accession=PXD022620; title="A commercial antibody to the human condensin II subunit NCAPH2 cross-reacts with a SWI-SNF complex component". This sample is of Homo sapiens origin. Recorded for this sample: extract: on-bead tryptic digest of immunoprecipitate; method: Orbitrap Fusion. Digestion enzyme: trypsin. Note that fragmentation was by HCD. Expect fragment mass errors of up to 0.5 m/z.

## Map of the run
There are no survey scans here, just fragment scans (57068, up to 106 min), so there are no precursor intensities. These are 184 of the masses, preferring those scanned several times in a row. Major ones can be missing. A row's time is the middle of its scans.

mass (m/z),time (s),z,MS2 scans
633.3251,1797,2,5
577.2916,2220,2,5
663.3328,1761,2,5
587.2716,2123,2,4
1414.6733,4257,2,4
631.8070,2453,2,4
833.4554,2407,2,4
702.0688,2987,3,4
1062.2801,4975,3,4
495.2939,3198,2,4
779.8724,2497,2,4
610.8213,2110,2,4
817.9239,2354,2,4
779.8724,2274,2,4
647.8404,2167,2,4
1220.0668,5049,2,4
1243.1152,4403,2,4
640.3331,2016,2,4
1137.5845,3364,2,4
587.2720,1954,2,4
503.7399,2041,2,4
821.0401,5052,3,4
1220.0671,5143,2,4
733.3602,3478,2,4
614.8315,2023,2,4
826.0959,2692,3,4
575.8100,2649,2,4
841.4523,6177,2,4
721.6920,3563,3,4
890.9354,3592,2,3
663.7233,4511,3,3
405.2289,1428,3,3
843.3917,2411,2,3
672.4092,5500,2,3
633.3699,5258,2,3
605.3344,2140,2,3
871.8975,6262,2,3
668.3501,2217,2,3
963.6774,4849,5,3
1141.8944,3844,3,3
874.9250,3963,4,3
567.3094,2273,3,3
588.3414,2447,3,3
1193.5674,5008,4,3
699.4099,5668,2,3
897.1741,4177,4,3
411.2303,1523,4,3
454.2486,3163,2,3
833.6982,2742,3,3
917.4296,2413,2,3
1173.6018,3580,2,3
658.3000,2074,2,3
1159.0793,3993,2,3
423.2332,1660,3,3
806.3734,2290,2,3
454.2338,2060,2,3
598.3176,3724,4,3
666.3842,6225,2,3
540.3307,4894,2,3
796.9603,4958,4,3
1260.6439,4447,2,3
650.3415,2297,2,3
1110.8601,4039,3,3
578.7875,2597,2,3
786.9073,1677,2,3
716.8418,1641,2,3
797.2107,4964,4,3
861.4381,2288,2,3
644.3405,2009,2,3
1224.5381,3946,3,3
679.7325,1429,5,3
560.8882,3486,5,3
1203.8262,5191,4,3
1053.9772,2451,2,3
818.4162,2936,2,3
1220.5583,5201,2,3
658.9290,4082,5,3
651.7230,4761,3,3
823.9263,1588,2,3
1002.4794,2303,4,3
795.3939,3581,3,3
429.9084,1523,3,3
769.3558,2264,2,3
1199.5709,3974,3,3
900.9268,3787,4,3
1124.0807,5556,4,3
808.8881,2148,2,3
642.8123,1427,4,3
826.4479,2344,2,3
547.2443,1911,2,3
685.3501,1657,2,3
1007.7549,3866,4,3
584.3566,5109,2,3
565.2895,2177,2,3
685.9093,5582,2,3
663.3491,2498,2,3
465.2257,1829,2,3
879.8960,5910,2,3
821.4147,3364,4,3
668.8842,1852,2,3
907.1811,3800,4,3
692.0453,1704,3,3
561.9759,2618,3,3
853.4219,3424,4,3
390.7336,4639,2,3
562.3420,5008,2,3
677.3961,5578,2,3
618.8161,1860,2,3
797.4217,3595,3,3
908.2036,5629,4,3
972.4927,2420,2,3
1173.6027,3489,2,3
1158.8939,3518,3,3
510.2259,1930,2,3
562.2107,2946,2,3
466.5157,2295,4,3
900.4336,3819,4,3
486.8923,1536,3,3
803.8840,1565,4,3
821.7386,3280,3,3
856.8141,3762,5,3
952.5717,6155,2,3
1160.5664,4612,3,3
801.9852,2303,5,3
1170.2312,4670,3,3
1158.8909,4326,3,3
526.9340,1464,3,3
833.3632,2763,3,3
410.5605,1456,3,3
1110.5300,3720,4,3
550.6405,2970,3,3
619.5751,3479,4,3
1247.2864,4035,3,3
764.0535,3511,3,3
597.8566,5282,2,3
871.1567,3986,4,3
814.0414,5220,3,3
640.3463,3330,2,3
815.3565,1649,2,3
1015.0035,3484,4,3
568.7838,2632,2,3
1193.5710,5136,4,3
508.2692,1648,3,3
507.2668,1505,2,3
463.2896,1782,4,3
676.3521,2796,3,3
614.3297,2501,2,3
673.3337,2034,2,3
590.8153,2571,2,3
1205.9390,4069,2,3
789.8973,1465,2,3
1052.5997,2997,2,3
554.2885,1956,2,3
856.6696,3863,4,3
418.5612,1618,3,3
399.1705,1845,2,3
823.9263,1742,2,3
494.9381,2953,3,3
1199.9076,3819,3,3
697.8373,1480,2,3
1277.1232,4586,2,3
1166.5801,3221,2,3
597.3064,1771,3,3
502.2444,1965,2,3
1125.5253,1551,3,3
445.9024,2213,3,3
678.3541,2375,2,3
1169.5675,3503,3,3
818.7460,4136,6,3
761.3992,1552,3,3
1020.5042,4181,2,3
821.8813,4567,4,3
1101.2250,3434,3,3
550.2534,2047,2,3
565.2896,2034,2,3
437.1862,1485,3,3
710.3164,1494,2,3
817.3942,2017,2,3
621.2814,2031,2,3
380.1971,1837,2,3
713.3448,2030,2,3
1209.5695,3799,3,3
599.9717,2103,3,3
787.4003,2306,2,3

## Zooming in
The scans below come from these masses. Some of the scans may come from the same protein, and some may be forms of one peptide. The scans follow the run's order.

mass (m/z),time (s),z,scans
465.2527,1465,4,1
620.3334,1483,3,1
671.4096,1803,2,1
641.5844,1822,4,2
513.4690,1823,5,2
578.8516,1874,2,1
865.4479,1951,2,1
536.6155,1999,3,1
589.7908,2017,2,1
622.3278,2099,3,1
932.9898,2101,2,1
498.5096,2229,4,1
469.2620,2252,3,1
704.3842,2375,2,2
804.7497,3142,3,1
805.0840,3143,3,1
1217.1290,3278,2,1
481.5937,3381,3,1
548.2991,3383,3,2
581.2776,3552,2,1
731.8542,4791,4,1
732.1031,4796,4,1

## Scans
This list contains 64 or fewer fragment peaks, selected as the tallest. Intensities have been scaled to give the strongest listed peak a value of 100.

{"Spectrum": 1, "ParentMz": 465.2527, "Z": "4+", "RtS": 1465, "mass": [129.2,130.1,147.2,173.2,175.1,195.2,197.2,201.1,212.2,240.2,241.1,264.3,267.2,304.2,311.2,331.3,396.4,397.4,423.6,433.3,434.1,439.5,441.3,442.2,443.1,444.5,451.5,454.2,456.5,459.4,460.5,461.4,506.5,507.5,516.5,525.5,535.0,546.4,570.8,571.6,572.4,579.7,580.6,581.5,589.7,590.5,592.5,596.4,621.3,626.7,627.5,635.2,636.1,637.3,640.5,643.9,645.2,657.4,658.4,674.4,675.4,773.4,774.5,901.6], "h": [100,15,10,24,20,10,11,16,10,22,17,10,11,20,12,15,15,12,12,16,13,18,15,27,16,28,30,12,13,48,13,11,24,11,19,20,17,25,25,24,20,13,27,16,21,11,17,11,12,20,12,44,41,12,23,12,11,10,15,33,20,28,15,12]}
Rank 1: KAMQIQEQKVQLEER (confident, 99%)
Source protein: Structural maintenance of chromosomes protein 4 (SMC4, Q9NTJ3)
Peak labels: 175.1 [y1] | 304.2 [y2] | 331.3 [b3] | 433.3 [y3] | 441.3 [b4-H2O] | 451.5 [y7++] | 459.4 [b4] | 460.5 [b4 iso1] | 546.4 [y4] | 643.9 [y10++] | 674.4 [y5] | 773.4 [y6] | 774.5 [y6 iso1] | 901.6 [y7]

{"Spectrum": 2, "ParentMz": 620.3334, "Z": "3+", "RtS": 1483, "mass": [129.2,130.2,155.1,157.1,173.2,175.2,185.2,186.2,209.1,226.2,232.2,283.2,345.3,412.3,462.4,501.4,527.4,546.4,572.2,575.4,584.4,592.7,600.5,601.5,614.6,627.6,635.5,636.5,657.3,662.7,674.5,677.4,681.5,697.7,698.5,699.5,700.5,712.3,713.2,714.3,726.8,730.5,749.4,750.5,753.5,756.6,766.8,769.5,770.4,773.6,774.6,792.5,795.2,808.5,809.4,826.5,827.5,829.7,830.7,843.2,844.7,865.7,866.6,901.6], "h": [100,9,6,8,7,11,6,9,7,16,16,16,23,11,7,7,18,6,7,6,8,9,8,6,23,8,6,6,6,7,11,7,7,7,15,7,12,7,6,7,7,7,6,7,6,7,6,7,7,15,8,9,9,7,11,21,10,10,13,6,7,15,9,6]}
Rank 1: KAMQIQEQKVQLEER with an M+1 precursor (fairly confident, 95%)
Source protein: Structural maintenance of chromosomes protein 4 (SMC4, Q9NTJ3)
Peak labels: 175.2 [y1] | 546.4 [y4] | 674.5 [y5] | 700.5 [b6 or y11++] | 773.6 [y6] | 774.6 [y6 iso1] | 829.7 [b7] | 865.7 [y14++] | 901.6 [y7]

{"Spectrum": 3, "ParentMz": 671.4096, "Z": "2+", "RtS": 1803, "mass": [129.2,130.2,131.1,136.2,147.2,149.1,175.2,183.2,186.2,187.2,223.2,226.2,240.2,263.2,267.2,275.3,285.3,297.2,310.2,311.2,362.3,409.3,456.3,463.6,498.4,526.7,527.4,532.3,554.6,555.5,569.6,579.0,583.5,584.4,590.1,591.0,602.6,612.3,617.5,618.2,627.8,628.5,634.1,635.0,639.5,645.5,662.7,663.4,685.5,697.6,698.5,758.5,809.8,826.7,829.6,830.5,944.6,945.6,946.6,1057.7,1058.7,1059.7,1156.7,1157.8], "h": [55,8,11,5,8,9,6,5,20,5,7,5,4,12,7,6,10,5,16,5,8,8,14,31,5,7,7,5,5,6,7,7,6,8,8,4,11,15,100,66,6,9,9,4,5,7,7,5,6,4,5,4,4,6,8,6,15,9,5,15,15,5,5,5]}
Rank 1: GKVLDAIIQEKK (confident, 99%)
Source protein: Structural maintenance of chromosomes protein 4 (SMC4, Q9NTJ3)
Peak labels: 129.2 [y1-H2O] | 147.2 [y1] | 186.2 [b2] | 267.2 [b3-H2O] | 275.3 [y2] | 285.3 [b3] | 532.3 [y4] | 579.0 [y10++] | 584.4 [b6] | 634.1 [y11-H2O++] | 645.5 [y5] | 758.5 [y6] | 829.6 [y7] | 830.5 [y7 iso1] | 944.6 [y8] | 945.6 [y8 iso1] | 1057.7 [y9] | 1156.7 [y10]

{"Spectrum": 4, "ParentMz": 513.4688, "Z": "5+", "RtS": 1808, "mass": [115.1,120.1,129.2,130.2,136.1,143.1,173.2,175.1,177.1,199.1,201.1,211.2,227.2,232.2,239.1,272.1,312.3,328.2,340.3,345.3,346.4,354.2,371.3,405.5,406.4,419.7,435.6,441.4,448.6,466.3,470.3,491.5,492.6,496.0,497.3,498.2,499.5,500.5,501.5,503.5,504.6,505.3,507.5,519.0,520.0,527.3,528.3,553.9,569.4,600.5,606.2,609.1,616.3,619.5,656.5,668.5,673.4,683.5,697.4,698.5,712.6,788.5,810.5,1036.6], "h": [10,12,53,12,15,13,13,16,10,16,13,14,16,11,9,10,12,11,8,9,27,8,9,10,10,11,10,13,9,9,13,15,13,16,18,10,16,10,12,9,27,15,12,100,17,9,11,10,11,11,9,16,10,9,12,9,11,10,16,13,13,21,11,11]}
Rank 1: AAEVVKNTNAAEESLPEIQKEHR (confident, 99%)
Source protein: Structural maintenance of chromosomes protein 4 (SMC4, Q9NTJ3)
Peak labels: 143.1 [b2] | 175.1 [y1] | 272.1 [b3] | 312.3 [y2] | 371.3 [b4] | 441.4 [y3] | 470.3 [b5] | 519.0 [y8++] | 569.4 [y4] | 683.5 [y11++] | 697.4 [y5] | 810.5 [y6] | 1036.6 [y8]

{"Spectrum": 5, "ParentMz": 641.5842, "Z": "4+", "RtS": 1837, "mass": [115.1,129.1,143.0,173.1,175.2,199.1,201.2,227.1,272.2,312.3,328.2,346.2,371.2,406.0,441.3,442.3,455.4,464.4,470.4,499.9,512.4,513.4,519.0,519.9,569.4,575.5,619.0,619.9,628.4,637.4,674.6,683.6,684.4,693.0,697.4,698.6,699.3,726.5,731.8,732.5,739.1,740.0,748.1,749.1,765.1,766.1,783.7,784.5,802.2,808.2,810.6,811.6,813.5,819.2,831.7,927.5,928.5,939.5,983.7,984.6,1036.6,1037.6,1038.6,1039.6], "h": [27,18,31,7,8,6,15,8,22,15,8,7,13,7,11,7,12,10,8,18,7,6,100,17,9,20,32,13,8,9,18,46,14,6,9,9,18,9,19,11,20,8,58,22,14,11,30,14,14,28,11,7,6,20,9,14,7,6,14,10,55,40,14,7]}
Same neutral mass as scan 4, at another charge and at about the same time. Shared peaks include that scan's y2, y3, y4, y5, y6, y8, y8++ and y11++.
Rank 1: AAEVVKNTNAAEESLPEIQKEHR (confident, 99%)
Source protein: Structural maintenance of chromosomes protein 4 (SMC4, Q9NTJ3)
Peak labels: 115.1 [a2] | 143.0 [b2] | 175.2 [y1] | 272.2 [b3] | 312.3 [y2] | 371.2 [b4] | 406.0 [y6++] | 441.3 [y3] | 464.4 [b9++] | 470.4 [b5 or y7++] | 499.9 [b10++] | 519.0 [y8++] | 569.4 [y4] | 575.5 [y9++] | 619.0 [y10++] | 637.4 [precursor-H2O++++] | 683.6 [y11++] | 697.4 [y5] | 731.8 [y19+++] | 748.1 [y12++] | 783.7 [y13++] | 810.6 [y6] | 811.6 [y6 iso1] | 813.5 [b8] | 819.2 [y14++] | 831.7 [y22+++] | 927.5 [b9] | 928.5 [b9 iso1] | 939.5 [y7] | 983.7 [y17++] | 1036.6 [y8] | 1037.6 [y8 iso1]

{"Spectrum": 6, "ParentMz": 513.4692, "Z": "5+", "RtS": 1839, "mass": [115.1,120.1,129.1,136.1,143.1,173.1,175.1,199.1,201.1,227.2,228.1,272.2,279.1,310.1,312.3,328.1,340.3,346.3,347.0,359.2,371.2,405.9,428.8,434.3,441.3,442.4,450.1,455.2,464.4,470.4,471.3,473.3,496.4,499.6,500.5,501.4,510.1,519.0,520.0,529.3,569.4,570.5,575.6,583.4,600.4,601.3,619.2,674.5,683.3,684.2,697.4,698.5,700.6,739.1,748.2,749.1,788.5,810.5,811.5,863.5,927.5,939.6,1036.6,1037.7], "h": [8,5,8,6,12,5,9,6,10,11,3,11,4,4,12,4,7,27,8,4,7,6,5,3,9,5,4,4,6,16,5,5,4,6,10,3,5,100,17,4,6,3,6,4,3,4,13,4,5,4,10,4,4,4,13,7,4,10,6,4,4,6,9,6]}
The same neutral mass as scan 5, at another charge and at about the same time. Shared peaks include that scan's y4, y5, y6, y7, y8, y8++, y11++ and y12++.
Rank 1: AAEVVKNTNAAEESLPEIQKEHR (confident, 99%)
Source protein: Structural maintenance of chromosomes protein 4 (SMC4, Q9NTJ3)
Peak labels: 115.1 [a2] | 143.1 [b2] | 175.1 [y1] | 272.2 [b3] | 312.3 [y2] | 371.2 [b4] | 441.3 [y3] | 470.4 [b5 or y7++] | 519.0 [y8++] | 569.4 [y4] | 683.3 [y11++] | 697.4 [y5] | 698.5 [y5 iso1] | 748.2 [y12++] | 810.5 [y6] | 811.5 [y6 iso1] | 927.5 [b9] | 939.6 [y7] | 1036.6 [y8] | 1037.7 [y8 iso1]

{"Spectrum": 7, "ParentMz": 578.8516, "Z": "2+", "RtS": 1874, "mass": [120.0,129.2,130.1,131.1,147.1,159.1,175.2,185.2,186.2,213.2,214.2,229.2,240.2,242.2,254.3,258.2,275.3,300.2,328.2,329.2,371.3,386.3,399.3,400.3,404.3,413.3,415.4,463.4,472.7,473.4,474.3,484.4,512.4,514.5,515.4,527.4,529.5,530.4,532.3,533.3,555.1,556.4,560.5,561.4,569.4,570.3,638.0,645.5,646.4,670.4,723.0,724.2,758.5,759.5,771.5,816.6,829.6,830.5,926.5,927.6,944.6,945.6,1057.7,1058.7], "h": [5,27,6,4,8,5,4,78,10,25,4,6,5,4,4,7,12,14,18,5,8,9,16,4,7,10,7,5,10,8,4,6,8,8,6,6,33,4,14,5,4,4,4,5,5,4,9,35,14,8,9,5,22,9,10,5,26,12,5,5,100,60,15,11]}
Against scan 3, this peptide measures about 185.12 Da lighter. The peaks in common include that scan's y1, y2, y4, y5, y6, y7, y8 and y9. Shifted by that mass: scan 3's b6 to 399.3 (b4 here).
Rank 1: VLDAIIQEKK (confident, 99%)
Source protein: Structural maintenance of chromosomes protein 4 (SMC4, Q9NTJ3)
Peak labels: 129.2 [y1-H2O] | 147.1 [y1] | 185.2 [a2] | 213.2 [b2] | 258.2 [y2-NH3] | 275.3 [y2] | 300.2 [a3] | 328.2 [b3] | 371.3 [a4] | 386.3 [y3-H2O] | 399.3 [b4] | 400.3 [b4 iso1] | 404.3 [y3] | 415.4 [y7++] | 472.7 [y8++] | 484.4 [a5] | 512.4 [b5] | 529.5 [y9++] | 532.3 [y4] | 533.3 [y4 iso1] | 645.5 [y5] | 646.4 [y5 iso1] | 758.5 [y6] | 759.5 [y6 iso1] | 829.6 [y7] | 830.5 [y7 iso1] | 926.5 [y8-H2O] | 927.6 [y8-NH3] | 944.6 [y8] | 945.6 [y8 iso1] | 1057.7 [y9] | 1058.7 [y9 iso1]

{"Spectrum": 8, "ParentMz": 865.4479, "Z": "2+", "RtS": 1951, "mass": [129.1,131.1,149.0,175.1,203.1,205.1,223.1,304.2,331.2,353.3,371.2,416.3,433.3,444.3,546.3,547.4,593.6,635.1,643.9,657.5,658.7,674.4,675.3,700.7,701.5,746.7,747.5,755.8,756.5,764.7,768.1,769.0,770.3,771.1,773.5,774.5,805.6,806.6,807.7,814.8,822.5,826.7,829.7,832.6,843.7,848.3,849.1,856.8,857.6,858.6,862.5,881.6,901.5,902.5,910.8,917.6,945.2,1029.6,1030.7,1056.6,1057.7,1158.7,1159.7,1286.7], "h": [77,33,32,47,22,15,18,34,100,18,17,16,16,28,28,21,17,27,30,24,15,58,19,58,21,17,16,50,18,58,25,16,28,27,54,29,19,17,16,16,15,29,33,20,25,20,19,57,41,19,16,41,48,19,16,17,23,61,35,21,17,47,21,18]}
Against scan 1, this peptide measures about 128.10 Da lighter. The peaks in common include scan 1's y2, y3, y4, y5, y6, y7 and y10++. Shifted by that mass: that scan's b3 to 203.1 (b2 here), b4 to 331.2 (b3 here).
Rank 1: AMQIQEQKVQLEER (confident, 99%)
Source protein: Structural maintenance of chromosomes protein 4 (SMC4, Q9NTJ3)
Peak labels: 175.1 [y1 or a2] | 203.1 [b2] | 304.2 [y2] | 331.2 [b3] | 416.3 [a4] | 433.3 [y3] | 444.3 [b4] | 546.3 [y4] | 643.9 [y10++] | 657.5 [y5-NH3] | 674.4 [y5] | 675.3 [y5 iso1] | 700.7 [y11++] | 764.7 [y12++] | 773.5 [y6] | 774.5 [y6 iso1] | 856.8 [precursor-H2O++] | 901.5 [y7] | 902.5 [y7 iso1] | 1029.6 [y8] | 1030.7 [y8 iso1] | 1056.6 [b9] | 1057.7 [b9 iso1] | 1158.7 [y9] | 1159.7 [y9 iso1] | 1286.7 [y10]

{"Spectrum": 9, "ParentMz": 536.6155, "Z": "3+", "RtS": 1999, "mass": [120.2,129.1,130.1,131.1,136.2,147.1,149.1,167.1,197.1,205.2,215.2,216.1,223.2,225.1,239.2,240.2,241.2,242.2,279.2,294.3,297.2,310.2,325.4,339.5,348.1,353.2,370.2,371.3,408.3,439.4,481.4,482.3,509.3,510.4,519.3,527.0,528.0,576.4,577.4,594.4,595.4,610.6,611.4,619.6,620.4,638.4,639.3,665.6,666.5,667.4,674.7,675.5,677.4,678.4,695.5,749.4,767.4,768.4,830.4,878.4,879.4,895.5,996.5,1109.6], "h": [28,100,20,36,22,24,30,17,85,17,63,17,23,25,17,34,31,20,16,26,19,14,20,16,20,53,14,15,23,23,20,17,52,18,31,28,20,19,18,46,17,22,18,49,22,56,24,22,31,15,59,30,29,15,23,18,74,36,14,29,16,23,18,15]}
Rank 1: ELQKLTQEETNFK (confident, 99%)
Source protein: Structural maintenance of chromosomes protein 4 (SMC4, Q9NTJ3)
Peak labels: 120.2 [imm(F)] | 129.1 [y1-H2O] | 147.1 [y1] | 215.2 [a2] | 225.1 [b2-H2O] | 294.3 [y2] | 353.2 [b3-H2O] | 371.3 [b3] | 408.3 [y3] | 481.4 [b4-H2O] | 509.3 [y4] | 510.4 [y4 iso1] | 594.4 [b5-H2O] | 595.4 [b5-H2O iso1] | 619.6 [y10++] | 638.4 [y5] | 639.3 [y5 iso1] | 695.5 [b6-H2O] | 767.4 [y6] | 768.4 [y6 iso1] | 895.5 [y7] | 996.5 [y8] | 1109.6 [y9]

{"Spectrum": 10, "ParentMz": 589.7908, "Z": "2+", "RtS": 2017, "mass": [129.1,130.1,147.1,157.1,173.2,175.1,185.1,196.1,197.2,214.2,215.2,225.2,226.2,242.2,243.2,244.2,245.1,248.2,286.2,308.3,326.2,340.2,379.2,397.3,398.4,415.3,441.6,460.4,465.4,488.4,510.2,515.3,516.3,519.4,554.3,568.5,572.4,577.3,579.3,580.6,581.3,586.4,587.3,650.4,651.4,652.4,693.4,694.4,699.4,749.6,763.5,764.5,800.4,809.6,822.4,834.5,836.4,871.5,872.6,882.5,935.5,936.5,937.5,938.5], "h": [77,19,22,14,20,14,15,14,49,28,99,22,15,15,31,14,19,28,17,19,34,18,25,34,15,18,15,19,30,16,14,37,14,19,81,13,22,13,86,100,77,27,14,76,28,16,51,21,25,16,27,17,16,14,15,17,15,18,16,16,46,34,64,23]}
Rank 1: QLDECASAITK (fairly confident, 90%)
Source protein: Structural maintenance of chromosomes protein 4 (SMC4, Q9NTJ3)
Peak labels: 129.1 [y1-H2O] | 147.1 [y1] | 214.2 [a2] | 225.2 [b2-NH3] | 242.2 [b2] | 248.2 [y2] | 340.2 [b3-NH3] | 415.3 [y4-NH3] | 519.4 [y5] | 572.4 [y6-H2O or b5-NH3] | 580.6 [precursor-H2O++] | 693.4 [y7] | 694.4 [y7 iso1] | 800.4 [b8-H2O] | 822.4 [y8] | 937.5 [y9] | 938.5 [y9 iso1]

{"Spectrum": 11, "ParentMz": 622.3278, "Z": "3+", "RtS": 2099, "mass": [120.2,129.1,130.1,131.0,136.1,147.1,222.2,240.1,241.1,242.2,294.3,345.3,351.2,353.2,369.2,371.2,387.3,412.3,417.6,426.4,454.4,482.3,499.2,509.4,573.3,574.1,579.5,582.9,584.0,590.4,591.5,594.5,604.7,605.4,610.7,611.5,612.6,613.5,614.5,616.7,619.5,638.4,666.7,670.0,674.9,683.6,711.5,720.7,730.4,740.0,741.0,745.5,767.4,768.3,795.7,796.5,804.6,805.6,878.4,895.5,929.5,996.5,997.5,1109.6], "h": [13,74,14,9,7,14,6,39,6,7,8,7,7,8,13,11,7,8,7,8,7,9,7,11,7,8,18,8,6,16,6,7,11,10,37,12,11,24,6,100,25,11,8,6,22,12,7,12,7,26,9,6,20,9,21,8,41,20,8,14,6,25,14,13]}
Relative to scan 9, the neutral mass is about 257.14 Da heavier. The peaks in common include that scan's y2, y4, y5, y6, y7, y8, y9 and y10++.
Rank 1: EKELQKLTQEETNFK (confident, 99%)
Source protein: Structural maintenance of chromosomes protein 4 (SMC4, Q9NTJ3)
Peak labels: 120.2 [imm(F)] | 129.1 [y1-H2O] | 147.1 [y1] | 240.1 [b2-H2O] | 294.3 [y2] | 369.2 [b3-H2O] | 387.3 [b3] | 426.4 [b7-H2O++] | 482.3 [b4-H2O] | 509.4 [y4] | 579.5 [y14+++] | 616.7 [precursor-H2O+++] | 619.5 [y10++] | 638.4 [y5] | 670.0 [b11-H2O++] | 683.6 [y11++] | 740.0 [y12++] | 767.4 [y6] | 768.3 [y6 iso1] | 795.7 [y13-H2O++] | 804.6 [y13++] | 878.4 [y7-NH3] | 895.5 [y7] | 996.5 [y8] | 997.5 [y8 iso1] | 1109.6 [y9]

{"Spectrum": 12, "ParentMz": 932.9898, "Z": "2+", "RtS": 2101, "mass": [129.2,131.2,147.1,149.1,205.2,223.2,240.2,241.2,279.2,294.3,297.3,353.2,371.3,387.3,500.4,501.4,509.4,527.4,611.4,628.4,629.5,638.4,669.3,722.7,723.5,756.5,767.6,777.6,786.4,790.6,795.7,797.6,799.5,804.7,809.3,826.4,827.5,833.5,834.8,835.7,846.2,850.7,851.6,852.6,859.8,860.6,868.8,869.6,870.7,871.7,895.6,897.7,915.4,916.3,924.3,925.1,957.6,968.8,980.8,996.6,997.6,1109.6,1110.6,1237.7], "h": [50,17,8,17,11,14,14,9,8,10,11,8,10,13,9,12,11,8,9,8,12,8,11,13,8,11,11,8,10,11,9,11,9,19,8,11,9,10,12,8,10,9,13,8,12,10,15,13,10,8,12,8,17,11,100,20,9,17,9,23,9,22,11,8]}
The same neutral mass as scan 11, in a different charge state and at about the same time. Shared peaks include that scan's y1, y2, y4, y5, y7, y8, y9 and y13++.
Rank 1: EKELQKLTQEETNFK (confident, 99%)
Source protein: Structural maintenance of chromosomes protein 4 (SMC4, Q9NTJ3)
Peak labels: 129.2 [y1-H2O] | 147.1 [y1] | 240.2 [b2-H2O] | 294.3 [y2] | 387.3 [b3] | 500.4 [b4] | 509.4 [y4] | 611.4 [b5-NH3] | 628.4 [b5] | 638.4 [y5] | 756.5 [b6] | 777.6 [b13-H2O++] | 804.7 [y13++] | 868.8 [y14++] | 895.6 [y7] | 924.3 [precursor-H2O++] | 996.6 [y8] | 997.6 [y8 iso1] | 1109.6 [y9] | 1110.6 [y9 iso1] | 1237.7 [y10]

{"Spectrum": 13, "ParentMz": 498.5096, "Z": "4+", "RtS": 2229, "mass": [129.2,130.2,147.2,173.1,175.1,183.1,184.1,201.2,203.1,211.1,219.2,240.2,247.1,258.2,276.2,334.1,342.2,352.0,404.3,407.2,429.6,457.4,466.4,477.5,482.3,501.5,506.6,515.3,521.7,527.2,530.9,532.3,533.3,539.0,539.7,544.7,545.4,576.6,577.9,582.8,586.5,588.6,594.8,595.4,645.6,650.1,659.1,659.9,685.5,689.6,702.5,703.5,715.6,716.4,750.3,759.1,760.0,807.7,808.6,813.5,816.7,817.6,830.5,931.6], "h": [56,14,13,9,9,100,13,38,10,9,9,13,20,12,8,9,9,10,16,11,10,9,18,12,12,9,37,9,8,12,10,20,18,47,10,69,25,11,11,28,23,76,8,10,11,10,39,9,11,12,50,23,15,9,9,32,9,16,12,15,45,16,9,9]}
Rank 1: EVMDSLKQETQGLQKEK (confident, 99%)
Source protein: Structural maintenance of chromosomes protein 4 (SMC4, Q9NTJ3)
Peak labels: 129.2 [y1-H2O] | 147.2 [y1] | 201.2 [a2] | 211.1 [b2-H2O] | 258.2 [y2-H2O] | 276.2 [y2] | 342.2 [b3-H2O] | 352.0 [y6++] | 404.3 [y3] | 466.4 [b8++ or y8++] | 506.6 [y13+++] | 515.3 [y4-NH3] | 530.9 [y9++ or b9++] | 532.3 [y4] | 544.7 [y14+++] | 588.6 [y15+++] | 594.8 [y10++] | 645.6 [y5 or b11++] | 659.1 [y11++] | 702.5 [y6] | 703.5 [y6 iso1] | 715.6 [y12++] | 759.1 [y13++] | 813.5 [y7-NH3] | 816.7 [y14++] | 830.5 [y7]

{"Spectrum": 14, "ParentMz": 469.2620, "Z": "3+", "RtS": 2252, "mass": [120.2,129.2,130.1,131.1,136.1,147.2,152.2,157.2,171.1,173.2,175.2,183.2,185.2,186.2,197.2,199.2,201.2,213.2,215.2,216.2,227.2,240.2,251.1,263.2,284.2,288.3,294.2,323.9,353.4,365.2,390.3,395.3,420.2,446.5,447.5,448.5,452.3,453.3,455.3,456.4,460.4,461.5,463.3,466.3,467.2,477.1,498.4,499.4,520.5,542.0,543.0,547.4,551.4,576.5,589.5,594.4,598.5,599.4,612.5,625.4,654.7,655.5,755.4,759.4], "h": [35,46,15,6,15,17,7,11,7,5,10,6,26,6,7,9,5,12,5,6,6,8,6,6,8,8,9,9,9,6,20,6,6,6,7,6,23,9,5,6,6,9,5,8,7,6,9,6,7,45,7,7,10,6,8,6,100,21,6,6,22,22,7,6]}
Rank 1: QKLLEENVSAFK (confident, 99%)
Source protein: Structural maintenance of chromosomes protein 4 (SMC4, Q9NTJ3)
Peak labels: 120.2 [imm(F)] | 129.2 [y1-H2O or b2++] | 147.2 [y1] | 240.2 [b2-NH3] | 294.2 [y2] | 365.2 [y3] | 452.3 [y4] | 453.3 [y4 iso1] | 466.3 [b4-NH3] | 551.4 [y5] | 594.4 [b5-H2O] | 612.5 [b5]

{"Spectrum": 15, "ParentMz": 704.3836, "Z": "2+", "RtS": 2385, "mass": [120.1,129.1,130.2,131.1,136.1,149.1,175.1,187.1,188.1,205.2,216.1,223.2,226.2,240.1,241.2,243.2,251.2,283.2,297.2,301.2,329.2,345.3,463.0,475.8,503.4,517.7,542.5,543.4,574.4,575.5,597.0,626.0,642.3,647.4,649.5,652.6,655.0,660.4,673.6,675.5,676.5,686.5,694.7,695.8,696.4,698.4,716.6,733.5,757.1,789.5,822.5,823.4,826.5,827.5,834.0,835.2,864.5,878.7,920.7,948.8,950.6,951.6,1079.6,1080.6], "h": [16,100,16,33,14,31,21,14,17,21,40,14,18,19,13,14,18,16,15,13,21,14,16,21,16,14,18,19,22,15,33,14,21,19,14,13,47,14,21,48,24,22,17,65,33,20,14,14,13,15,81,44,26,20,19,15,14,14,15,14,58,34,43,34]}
Rank 1: NTLEKFTASIQR (confident, 99%)
Source protein: Structural maintenance of chromosomes protein 4 (SMC4, Q9NTJ3)
Peak labels: 120.1 [imm(F)] | 175.1 [y1] | 188.1 [a2] | 216.1 [b2] | 301.2 [a3] | 329.2 [b3] | 475.8 [y8++] | 503.4 [y4] | 574.4 [y5] | 597.0 [y10++] | 647.4 [y11++] | 675.5 [y6] | 676.5 [y6 iso1] | 695.8 [precursor-H2O++] | 733.5 [b6] | 822.5 [y7] | 823.4 [y7 iso1] | 950.6 [y8] | 951.6 [y8 iso1] | 1079.6 [y9] | 1080.6 [y9 iso1]

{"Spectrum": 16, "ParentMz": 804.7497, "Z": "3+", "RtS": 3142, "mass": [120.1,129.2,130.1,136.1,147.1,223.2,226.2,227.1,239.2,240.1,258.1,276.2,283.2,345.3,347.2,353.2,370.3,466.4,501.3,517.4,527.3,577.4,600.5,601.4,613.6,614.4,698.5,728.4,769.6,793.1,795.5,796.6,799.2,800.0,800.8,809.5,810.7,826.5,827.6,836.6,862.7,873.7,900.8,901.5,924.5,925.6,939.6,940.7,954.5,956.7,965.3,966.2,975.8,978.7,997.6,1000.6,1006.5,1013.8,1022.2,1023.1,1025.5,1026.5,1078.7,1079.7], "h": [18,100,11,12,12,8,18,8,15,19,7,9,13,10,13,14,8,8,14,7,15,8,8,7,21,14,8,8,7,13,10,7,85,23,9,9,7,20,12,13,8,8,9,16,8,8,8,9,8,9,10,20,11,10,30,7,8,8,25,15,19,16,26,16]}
Rank 1: QKLLEENVSAFKTEYDAVAEK (confident, 99%)
Source protein: Structural maintenance of chromosomes protein 4 (SMC4, Q9NTJ3)
Peak labels: 120.1 [imm(F)] | 129.2 [b2++ or y1-H2O] | 136.1 [imm(Y)] | 147.1 [y1] | 239.2 [b2-H2O] | 240.1 [b2-NH3] | 258.1 [y2-H2O] | 276.2 [y2] | 347.2 [y3] | 353.2 [b3-NH3] | 370.3 [b3] | 466.4 [b4-NH3] | 517.4 [y5] | 577.4 [y10++] | 795.5 [y7] | 799.2 [precursor-H2O+++] | 809.5 [b14++] | 836.6 [y15++] | 924.5 [y8] | 939.6 [b16-H2O++] | 954.5 [b8] | 1022.2 [y18++] | 1025.5 [y9] | 1026.5 [y9 iso1] | 1078.7 [y19++]

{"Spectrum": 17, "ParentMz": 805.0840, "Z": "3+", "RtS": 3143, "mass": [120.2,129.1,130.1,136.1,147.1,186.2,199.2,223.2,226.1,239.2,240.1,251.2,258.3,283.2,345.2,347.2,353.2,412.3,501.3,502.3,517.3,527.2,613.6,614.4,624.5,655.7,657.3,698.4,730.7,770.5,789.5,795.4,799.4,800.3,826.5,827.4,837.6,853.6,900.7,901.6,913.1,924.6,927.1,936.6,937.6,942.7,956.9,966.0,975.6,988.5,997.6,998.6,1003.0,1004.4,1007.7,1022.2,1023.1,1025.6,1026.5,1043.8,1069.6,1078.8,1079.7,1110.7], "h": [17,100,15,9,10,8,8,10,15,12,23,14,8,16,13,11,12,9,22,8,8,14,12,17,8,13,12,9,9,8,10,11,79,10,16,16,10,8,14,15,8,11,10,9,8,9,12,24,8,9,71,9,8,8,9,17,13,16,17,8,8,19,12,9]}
Rank 1: QKLLEENVSAFKTEYDAVAEK with an M+1 precursor (confident, 99%)
Source protein: Structural maintenance of chromosomes protein 4 (SMC4, Q9NTJ3)
Peak labels: 120.2 [imm(F)] | 129.1 [y1-H2O or b2++] | 136.1 [imm(Y)] | 147.1 [y1] | 239.2 [b2-H2O] | 240.1 [b2-NH3] | 258.3 [y2-H2O] | 347.2 [y3] | 353.2 [b3-NH3] | 517.3 [y5] | 614.4 [y6-H2O] | 770.5 [y14-H2O++] | 795.4 [y7] | 924.6 [y8] | 936.6 [b8-H2O] | 1022.2 [y18++] | 1025.6 [y9] | 1078.8 [y19++]

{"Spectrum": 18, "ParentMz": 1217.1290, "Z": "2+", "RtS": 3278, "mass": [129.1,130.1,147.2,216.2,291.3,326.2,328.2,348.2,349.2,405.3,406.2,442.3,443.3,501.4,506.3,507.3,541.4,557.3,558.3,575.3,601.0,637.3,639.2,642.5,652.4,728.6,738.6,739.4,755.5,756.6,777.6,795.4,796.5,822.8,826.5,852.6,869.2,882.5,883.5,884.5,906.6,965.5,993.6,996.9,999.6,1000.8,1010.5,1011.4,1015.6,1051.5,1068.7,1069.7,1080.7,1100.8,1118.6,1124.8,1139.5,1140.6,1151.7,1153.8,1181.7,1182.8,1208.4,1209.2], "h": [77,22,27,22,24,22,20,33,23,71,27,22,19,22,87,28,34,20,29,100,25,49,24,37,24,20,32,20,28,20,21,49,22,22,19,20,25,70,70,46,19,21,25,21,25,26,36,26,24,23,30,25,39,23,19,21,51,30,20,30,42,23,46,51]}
Rank 1: WRVVTLQGQIIEQSGTMTGGGSK (confident, 99%)
Source protein: Structural maintenance of chromosomes protein 4 (SMC4, Q9NTJ3)
Peak labels: 129.1 [y1-H2O] | 147.2 [y1] | 216.2 [y2-H2O] | 291.3 [y3] | 326.2 [b2-NH3] | 348.2 [y4] | 405.3 [y5] | 406.2 [y5 iso1] | 442.3 [b3] | 506.3 [y6] | 507.3 [y6 iso1] | 541.4 [b4] | 637.3 [y7] | 642.5 [b5] | 755.5 [b6] | 795.4 [y9] | 796.5 [y9 iso1] | 882.5 [y10] | 883.5 [b7] | 884.5 [b7 iso1] | 996.9 [y20++] | 1010.5 [y11] | 1011.4 [y11 iso1] | 1051.5 [b9-NH3] | 1068.7 [b9] | 1069.7 [b9 iso1] | 1100.8 [b21++] | 1139.5 [y12] | 1140.6 [y12 iso1] | 1181.7 [b10] | 1182.8 [b10 iso1] | 1208.4 [precursor-H2O++]

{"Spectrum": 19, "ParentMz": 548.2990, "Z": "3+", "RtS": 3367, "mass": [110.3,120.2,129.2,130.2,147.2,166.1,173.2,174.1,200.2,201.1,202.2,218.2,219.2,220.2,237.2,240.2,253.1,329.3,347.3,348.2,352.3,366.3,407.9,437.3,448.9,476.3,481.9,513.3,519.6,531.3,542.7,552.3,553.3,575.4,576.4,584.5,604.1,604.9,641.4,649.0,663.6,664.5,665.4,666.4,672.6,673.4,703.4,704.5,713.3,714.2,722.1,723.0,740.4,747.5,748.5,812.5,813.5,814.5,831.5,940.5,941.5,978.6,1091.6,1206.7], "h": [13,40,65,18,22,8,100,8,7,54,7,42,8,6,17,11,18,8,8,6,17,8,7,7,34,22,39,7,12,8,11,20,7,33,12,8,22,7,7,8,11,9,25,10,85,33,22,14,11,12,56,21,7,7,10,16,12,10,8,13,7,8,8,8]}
Rank 1: SLVHDLFQKVEEAK (confident, 99%)
Source protein: Structural maintenance of chromosomes protein 4 (SMC4, Q9NTJ3)
Peak labels: 110.3 [imm(H)] | 120.2 [imm(F)] | 129.2 [y1-H2O] | 147.2 [y1] | 173.2 [a2] | 200.2 [y2-H2O] | 201.1 [b2] | 218.2 [y2] | 329.3 [y3-H2O] | 347.3 [y3] | 352.3 [y6++] | 437.3 [b4] | 448.9 [y11+++] | 476.3 [y4] | 481.9 [y12+++] | 519.6 [y13+++] | 542.7 [precursor-H2O+++] | 552.3 [b5] | 553.3 [b5 iso1] | 575.4 [y5] | 576.4 [y5 iso1] | 584.5 [b10++] | 604.1 [y10++] | 649.0 [b11++] | 663.6 [y11-H2O++] | 665.4 [b6] | 666.4 [b6 iso1] | 672.6 [y11++] | 703.4 [y6] | 722.1 [y12++] | 812.5 [b7] | 831.5 [y7] | 940.5 [b8] | 941.5 [b8 iso1] | 978.6 [y8] | 1091.6 [y9] | 1206.7 [y10]

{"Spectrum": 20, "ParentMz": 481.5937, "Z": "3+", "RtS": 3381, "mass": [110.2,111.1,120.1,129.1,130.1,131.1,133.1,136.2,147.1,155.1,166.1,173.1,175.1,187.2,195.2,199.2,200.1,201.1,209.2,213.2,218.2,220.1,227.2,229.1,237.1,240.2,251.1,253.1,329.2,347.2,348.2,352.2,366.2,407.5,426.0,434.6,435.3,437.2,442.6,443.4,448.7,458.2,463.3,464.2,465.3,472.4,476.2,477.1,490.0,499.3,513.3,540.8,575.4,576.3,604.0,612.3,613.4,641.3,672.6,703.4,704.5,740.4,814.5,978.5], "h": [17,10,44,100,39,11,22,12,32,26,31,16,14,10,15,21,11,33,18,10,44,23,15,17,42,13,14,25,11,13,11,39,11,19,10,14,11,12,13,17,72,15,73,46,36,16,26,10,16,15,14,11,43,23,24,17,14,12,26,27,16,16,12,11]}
Relative to scan 19, the neutral mass is about 200.12 Da lighter. Recurring here: scan 19's y3, y4, y5, y6, y8, y10++, y11++ and y11+++. Moved by the same mass: scan 19's b4 to 237.1 (b2 here), b7 to 612.3 (b5 here), b8 to 740.4 (b6 here).
Rank 1: VHDLFQKVEEAK (confident, 99%)
Source protein: Structural maintenance of chromosomes protein 4 (SMC4, Q9NTJ3)
Peak labels: 120.1 [imm(F)] | 129.1 [y1-H2O] | 147.1 [y1] | 201.1 [y2-NH3] | 209.2 [a2] | 218.2 [y2] | 237.1 [b2] | 329.2 [y3-H2O] | 347.2 [y3] | 352.2 [y6++ or b3] | 448.7 [y11+++] | 458.2 [y4-H2O] | 476.2 [y4] | 477.1 [y4 iso1] | 490.0 [y8++] | 575.4 [y5] | 604.0 [y10++] | 612.3 [b5] | 672.6 [y11++] | 703.4 [y6] | 704.5 [y6 iso1] | 740.4 [b6] | 814.5 [y7-NH3] | 978.5 [y8]

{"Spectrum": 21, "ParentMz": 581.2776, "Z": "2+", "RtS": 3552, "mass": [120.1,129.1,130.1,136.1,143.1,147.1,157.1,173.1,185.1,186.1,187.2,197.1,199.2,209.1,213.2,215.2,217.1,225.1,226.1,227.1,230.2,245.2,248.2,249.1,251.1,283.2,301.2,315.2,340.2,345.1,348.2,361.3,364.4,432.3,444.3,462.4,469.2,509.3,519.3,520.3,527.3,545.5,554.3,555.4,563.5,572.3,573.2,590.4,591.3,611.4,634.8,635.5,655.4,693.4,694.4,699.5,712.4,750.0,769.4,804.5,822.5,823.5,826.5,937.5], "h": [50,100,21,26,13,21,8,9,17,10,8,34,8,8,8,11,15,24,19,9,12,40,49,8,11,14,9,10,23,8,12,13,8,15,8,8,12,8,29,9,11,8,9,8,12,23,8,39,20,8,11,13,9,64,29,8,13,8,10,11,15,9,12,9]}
Against scan 10, this peptide measures about 17.03 Da lighter. The peaks in common include that scan's y1, y2, y5, y7, y8 and y9. Moved by the same mass: scan 10's b2 to 225.1.
Rank 1: [-17.0265]-QLDECASAITK (fairly confident, 90%)
Source protein: Structural maintenance of chromosomes protein 4 (SMC4, Q9NTJ3)
Peak labels: 129.1 [y1-H2O] | 147.1 [y1] | 197.1 [a2] | 225.1 [b2] | 230.2 [y2-H2O] | 248.2 [y2] | 340.2 [b3] | 361.3 [y3] | 432.3 [y4] | 469.2 [b4] | 519.3 [y5] | 520.3 [y5 iso1] | 554.3 [b5-H2O] | 590.4 [y6] | 591.3 [y6 iso1] | 693.4 [y7] | 694.4 [y7 iso1] | 712.4 [b7-H2O] | 822.5 [y8] | 823.5 [y8 iso1] | 937.5 [y9]

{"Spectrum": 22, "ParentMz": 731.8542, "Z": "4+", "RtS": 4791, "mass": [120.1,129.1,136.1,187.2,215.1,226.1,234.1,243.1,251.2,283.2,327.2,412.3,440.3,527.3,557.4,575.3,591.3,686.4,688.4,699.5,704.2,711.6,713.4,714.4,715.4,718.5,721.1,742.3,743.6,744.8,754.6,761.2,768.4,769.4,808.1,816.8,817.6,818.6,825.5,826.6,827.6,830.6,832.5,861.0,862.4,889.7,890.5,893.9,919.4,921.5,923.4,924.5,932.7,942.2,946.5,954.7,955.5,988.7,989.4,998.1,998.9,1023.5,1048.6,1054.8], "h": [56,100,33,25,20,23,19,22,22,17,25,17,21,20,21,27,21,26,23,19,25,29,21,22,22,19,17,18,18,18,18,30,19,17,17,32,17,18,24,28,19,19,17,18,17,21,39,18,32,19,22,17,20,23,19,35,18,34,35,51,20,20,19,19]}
Rank 1: MGSSLVIEISEEEVNKMESQLQNDSK (confident, 99%)
Source protein: Structural maintenance of chromosomes protein 4 (SMC4, Q9NTJ3)
Peak labels: 129.1 [y1-H2O] | 234.1 [y2] | 575.3 [b6] | 591.3 [y5] | 688.4 [b7] | 704.2 [y6] | 711.6 [y12++] | 743.6 [b14-H2O++] | 761.2 [y13++] | 825.5 [y14++] | 832.5 [y7] | 919.4 [y8] | 954.7 [y16++] | 998.1 [y17++] | 1048.6 [y9] | 1054.8 [y18++]

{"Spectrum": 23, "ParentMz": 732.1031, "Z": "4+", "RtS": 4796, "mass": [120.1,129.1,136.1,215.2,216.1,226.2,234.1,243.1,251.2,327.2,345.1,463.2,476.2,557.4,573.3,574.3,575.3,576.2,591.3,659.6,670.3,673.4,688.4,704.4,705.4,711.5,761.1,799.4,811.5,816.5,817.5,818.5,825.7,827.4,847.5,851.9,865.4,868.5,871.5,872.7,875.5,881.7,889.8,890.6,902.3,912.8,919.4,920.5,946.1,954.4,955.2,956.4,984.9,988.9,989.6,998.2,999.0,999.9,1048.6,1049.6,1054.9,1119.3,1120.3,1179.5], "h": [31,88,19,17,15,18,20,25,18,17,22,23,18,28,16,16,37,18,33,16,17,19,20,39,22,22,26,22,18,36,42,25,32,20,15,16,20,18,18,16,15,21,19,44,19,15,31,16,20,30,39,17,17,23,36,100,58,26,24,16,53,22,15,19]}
Rank 1: MGSSLVIEISEEEVNKMESQLQNDSK with an M+1 precursor (confident, 98%)
Source protein: Structural maintenance of chromosomes protein 4 (SMC4, Q9NTJ3)
Peak labels: 129.1 [y1-H2O] | 234.1 [y2] | 345.1 [b4-H2O] | 463.2 [y4] | 476.2 [b5] | 557.4 [b6-H2O] | 573.3 [y5-H2O] | 575.3 [b6] | 576.2 [b6 iso1] | 591.3 [y5] | 670.3 [b7-H2O] | 688.4 [b7] | 704.4 [y6] | 705.4 [y6 iso1] | 711.5 [y12++] | 761.1 [y13++] | 799.4 [b8-H2O] | 817.5 [b8] | 818.5 [b8 iso1] | 825.7 [y14++] | 919.4 [y8] | 920.5 [y8 iso1] | 954.4 [y16++] | 998.2 [y17++] | 1048.6 [y9] | 1049.6 [y9 iso1] | 1054.9 [y18++] | 1119.3 [y19++] | 1179.5 [y10]

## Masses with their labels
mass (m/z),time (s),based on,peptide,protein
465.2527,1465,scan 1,KAMQIQEQKVQLEER,SMC4
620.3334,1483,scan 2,KAMQIQEQKVQLEER with an M+1 precursor,SMC4
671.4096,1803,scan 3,GKVLDAIIQEKK,SMC4
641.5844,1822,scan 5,AAEVVKNTNAAEESLPEIQKEHR,SMC4
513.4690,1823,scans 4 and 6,AAEVVKNTNAAEESLPEIQKEHR,SMC4
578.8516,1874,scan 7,VLDAIIQEKK,SMC4
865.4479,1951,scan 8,AMQIQEQKVQLEER,SMC4
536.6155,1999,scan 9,ELQKLTQEETNFK,SMC4
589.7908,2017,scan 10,QLDECASAITK,SMC4
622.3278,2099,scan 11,EKELQKLTQEETNFK,SMC4
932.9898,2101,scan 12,EKELQKLTQEETNFK,SMC4
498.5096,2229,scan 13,EVMDSLKQETQGLQKEK,SMC4
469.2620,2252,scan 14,QKLLEENVSAFK,SMC4
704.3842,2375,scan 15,NTLEKFTASIQR,SMC4
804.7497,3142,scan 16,QKLLEENVSAFKTEYDAVAEK,SMC4
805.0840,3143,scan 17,QKLLEENVSAFKTEYDAVAEK with an M+1 precursor,SMC4
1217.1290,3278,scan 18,WRVVTLQGQIIEQSGTMTGGGSK,SMC4
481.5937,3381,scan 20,VHDLFQKVEEAK,SMC4
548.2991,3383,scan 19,SLVHDLFQKVEEAK,SMC4
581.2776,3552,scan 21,[-17.0265]-QLDECASAITK,SMC4
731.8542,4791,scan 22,MGSSLVIEISEEEVNKMESQLQNDSK,SMC4
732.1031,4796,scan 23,MGSSLVIEISEEEVNKMESQLQNDSK with an M+1 precursor,SMC4

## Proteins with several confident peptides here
- Scans 1, 2, 3, 4, 5, 6, 7, 8, 9, 10, 11, 12, 13, 14, 15, 16, 17, 18, 19, 20, 21, 22 and 23: 16 peptides of Structural maintenance of chromosomes protein 4 (SMC4, Q9NTJ3). These scans cover residues 462-478, 559-587, 597-608, 735-757, 763-803, 816-827, 856-876, 912-922 and 969-991 of its 1288 residues.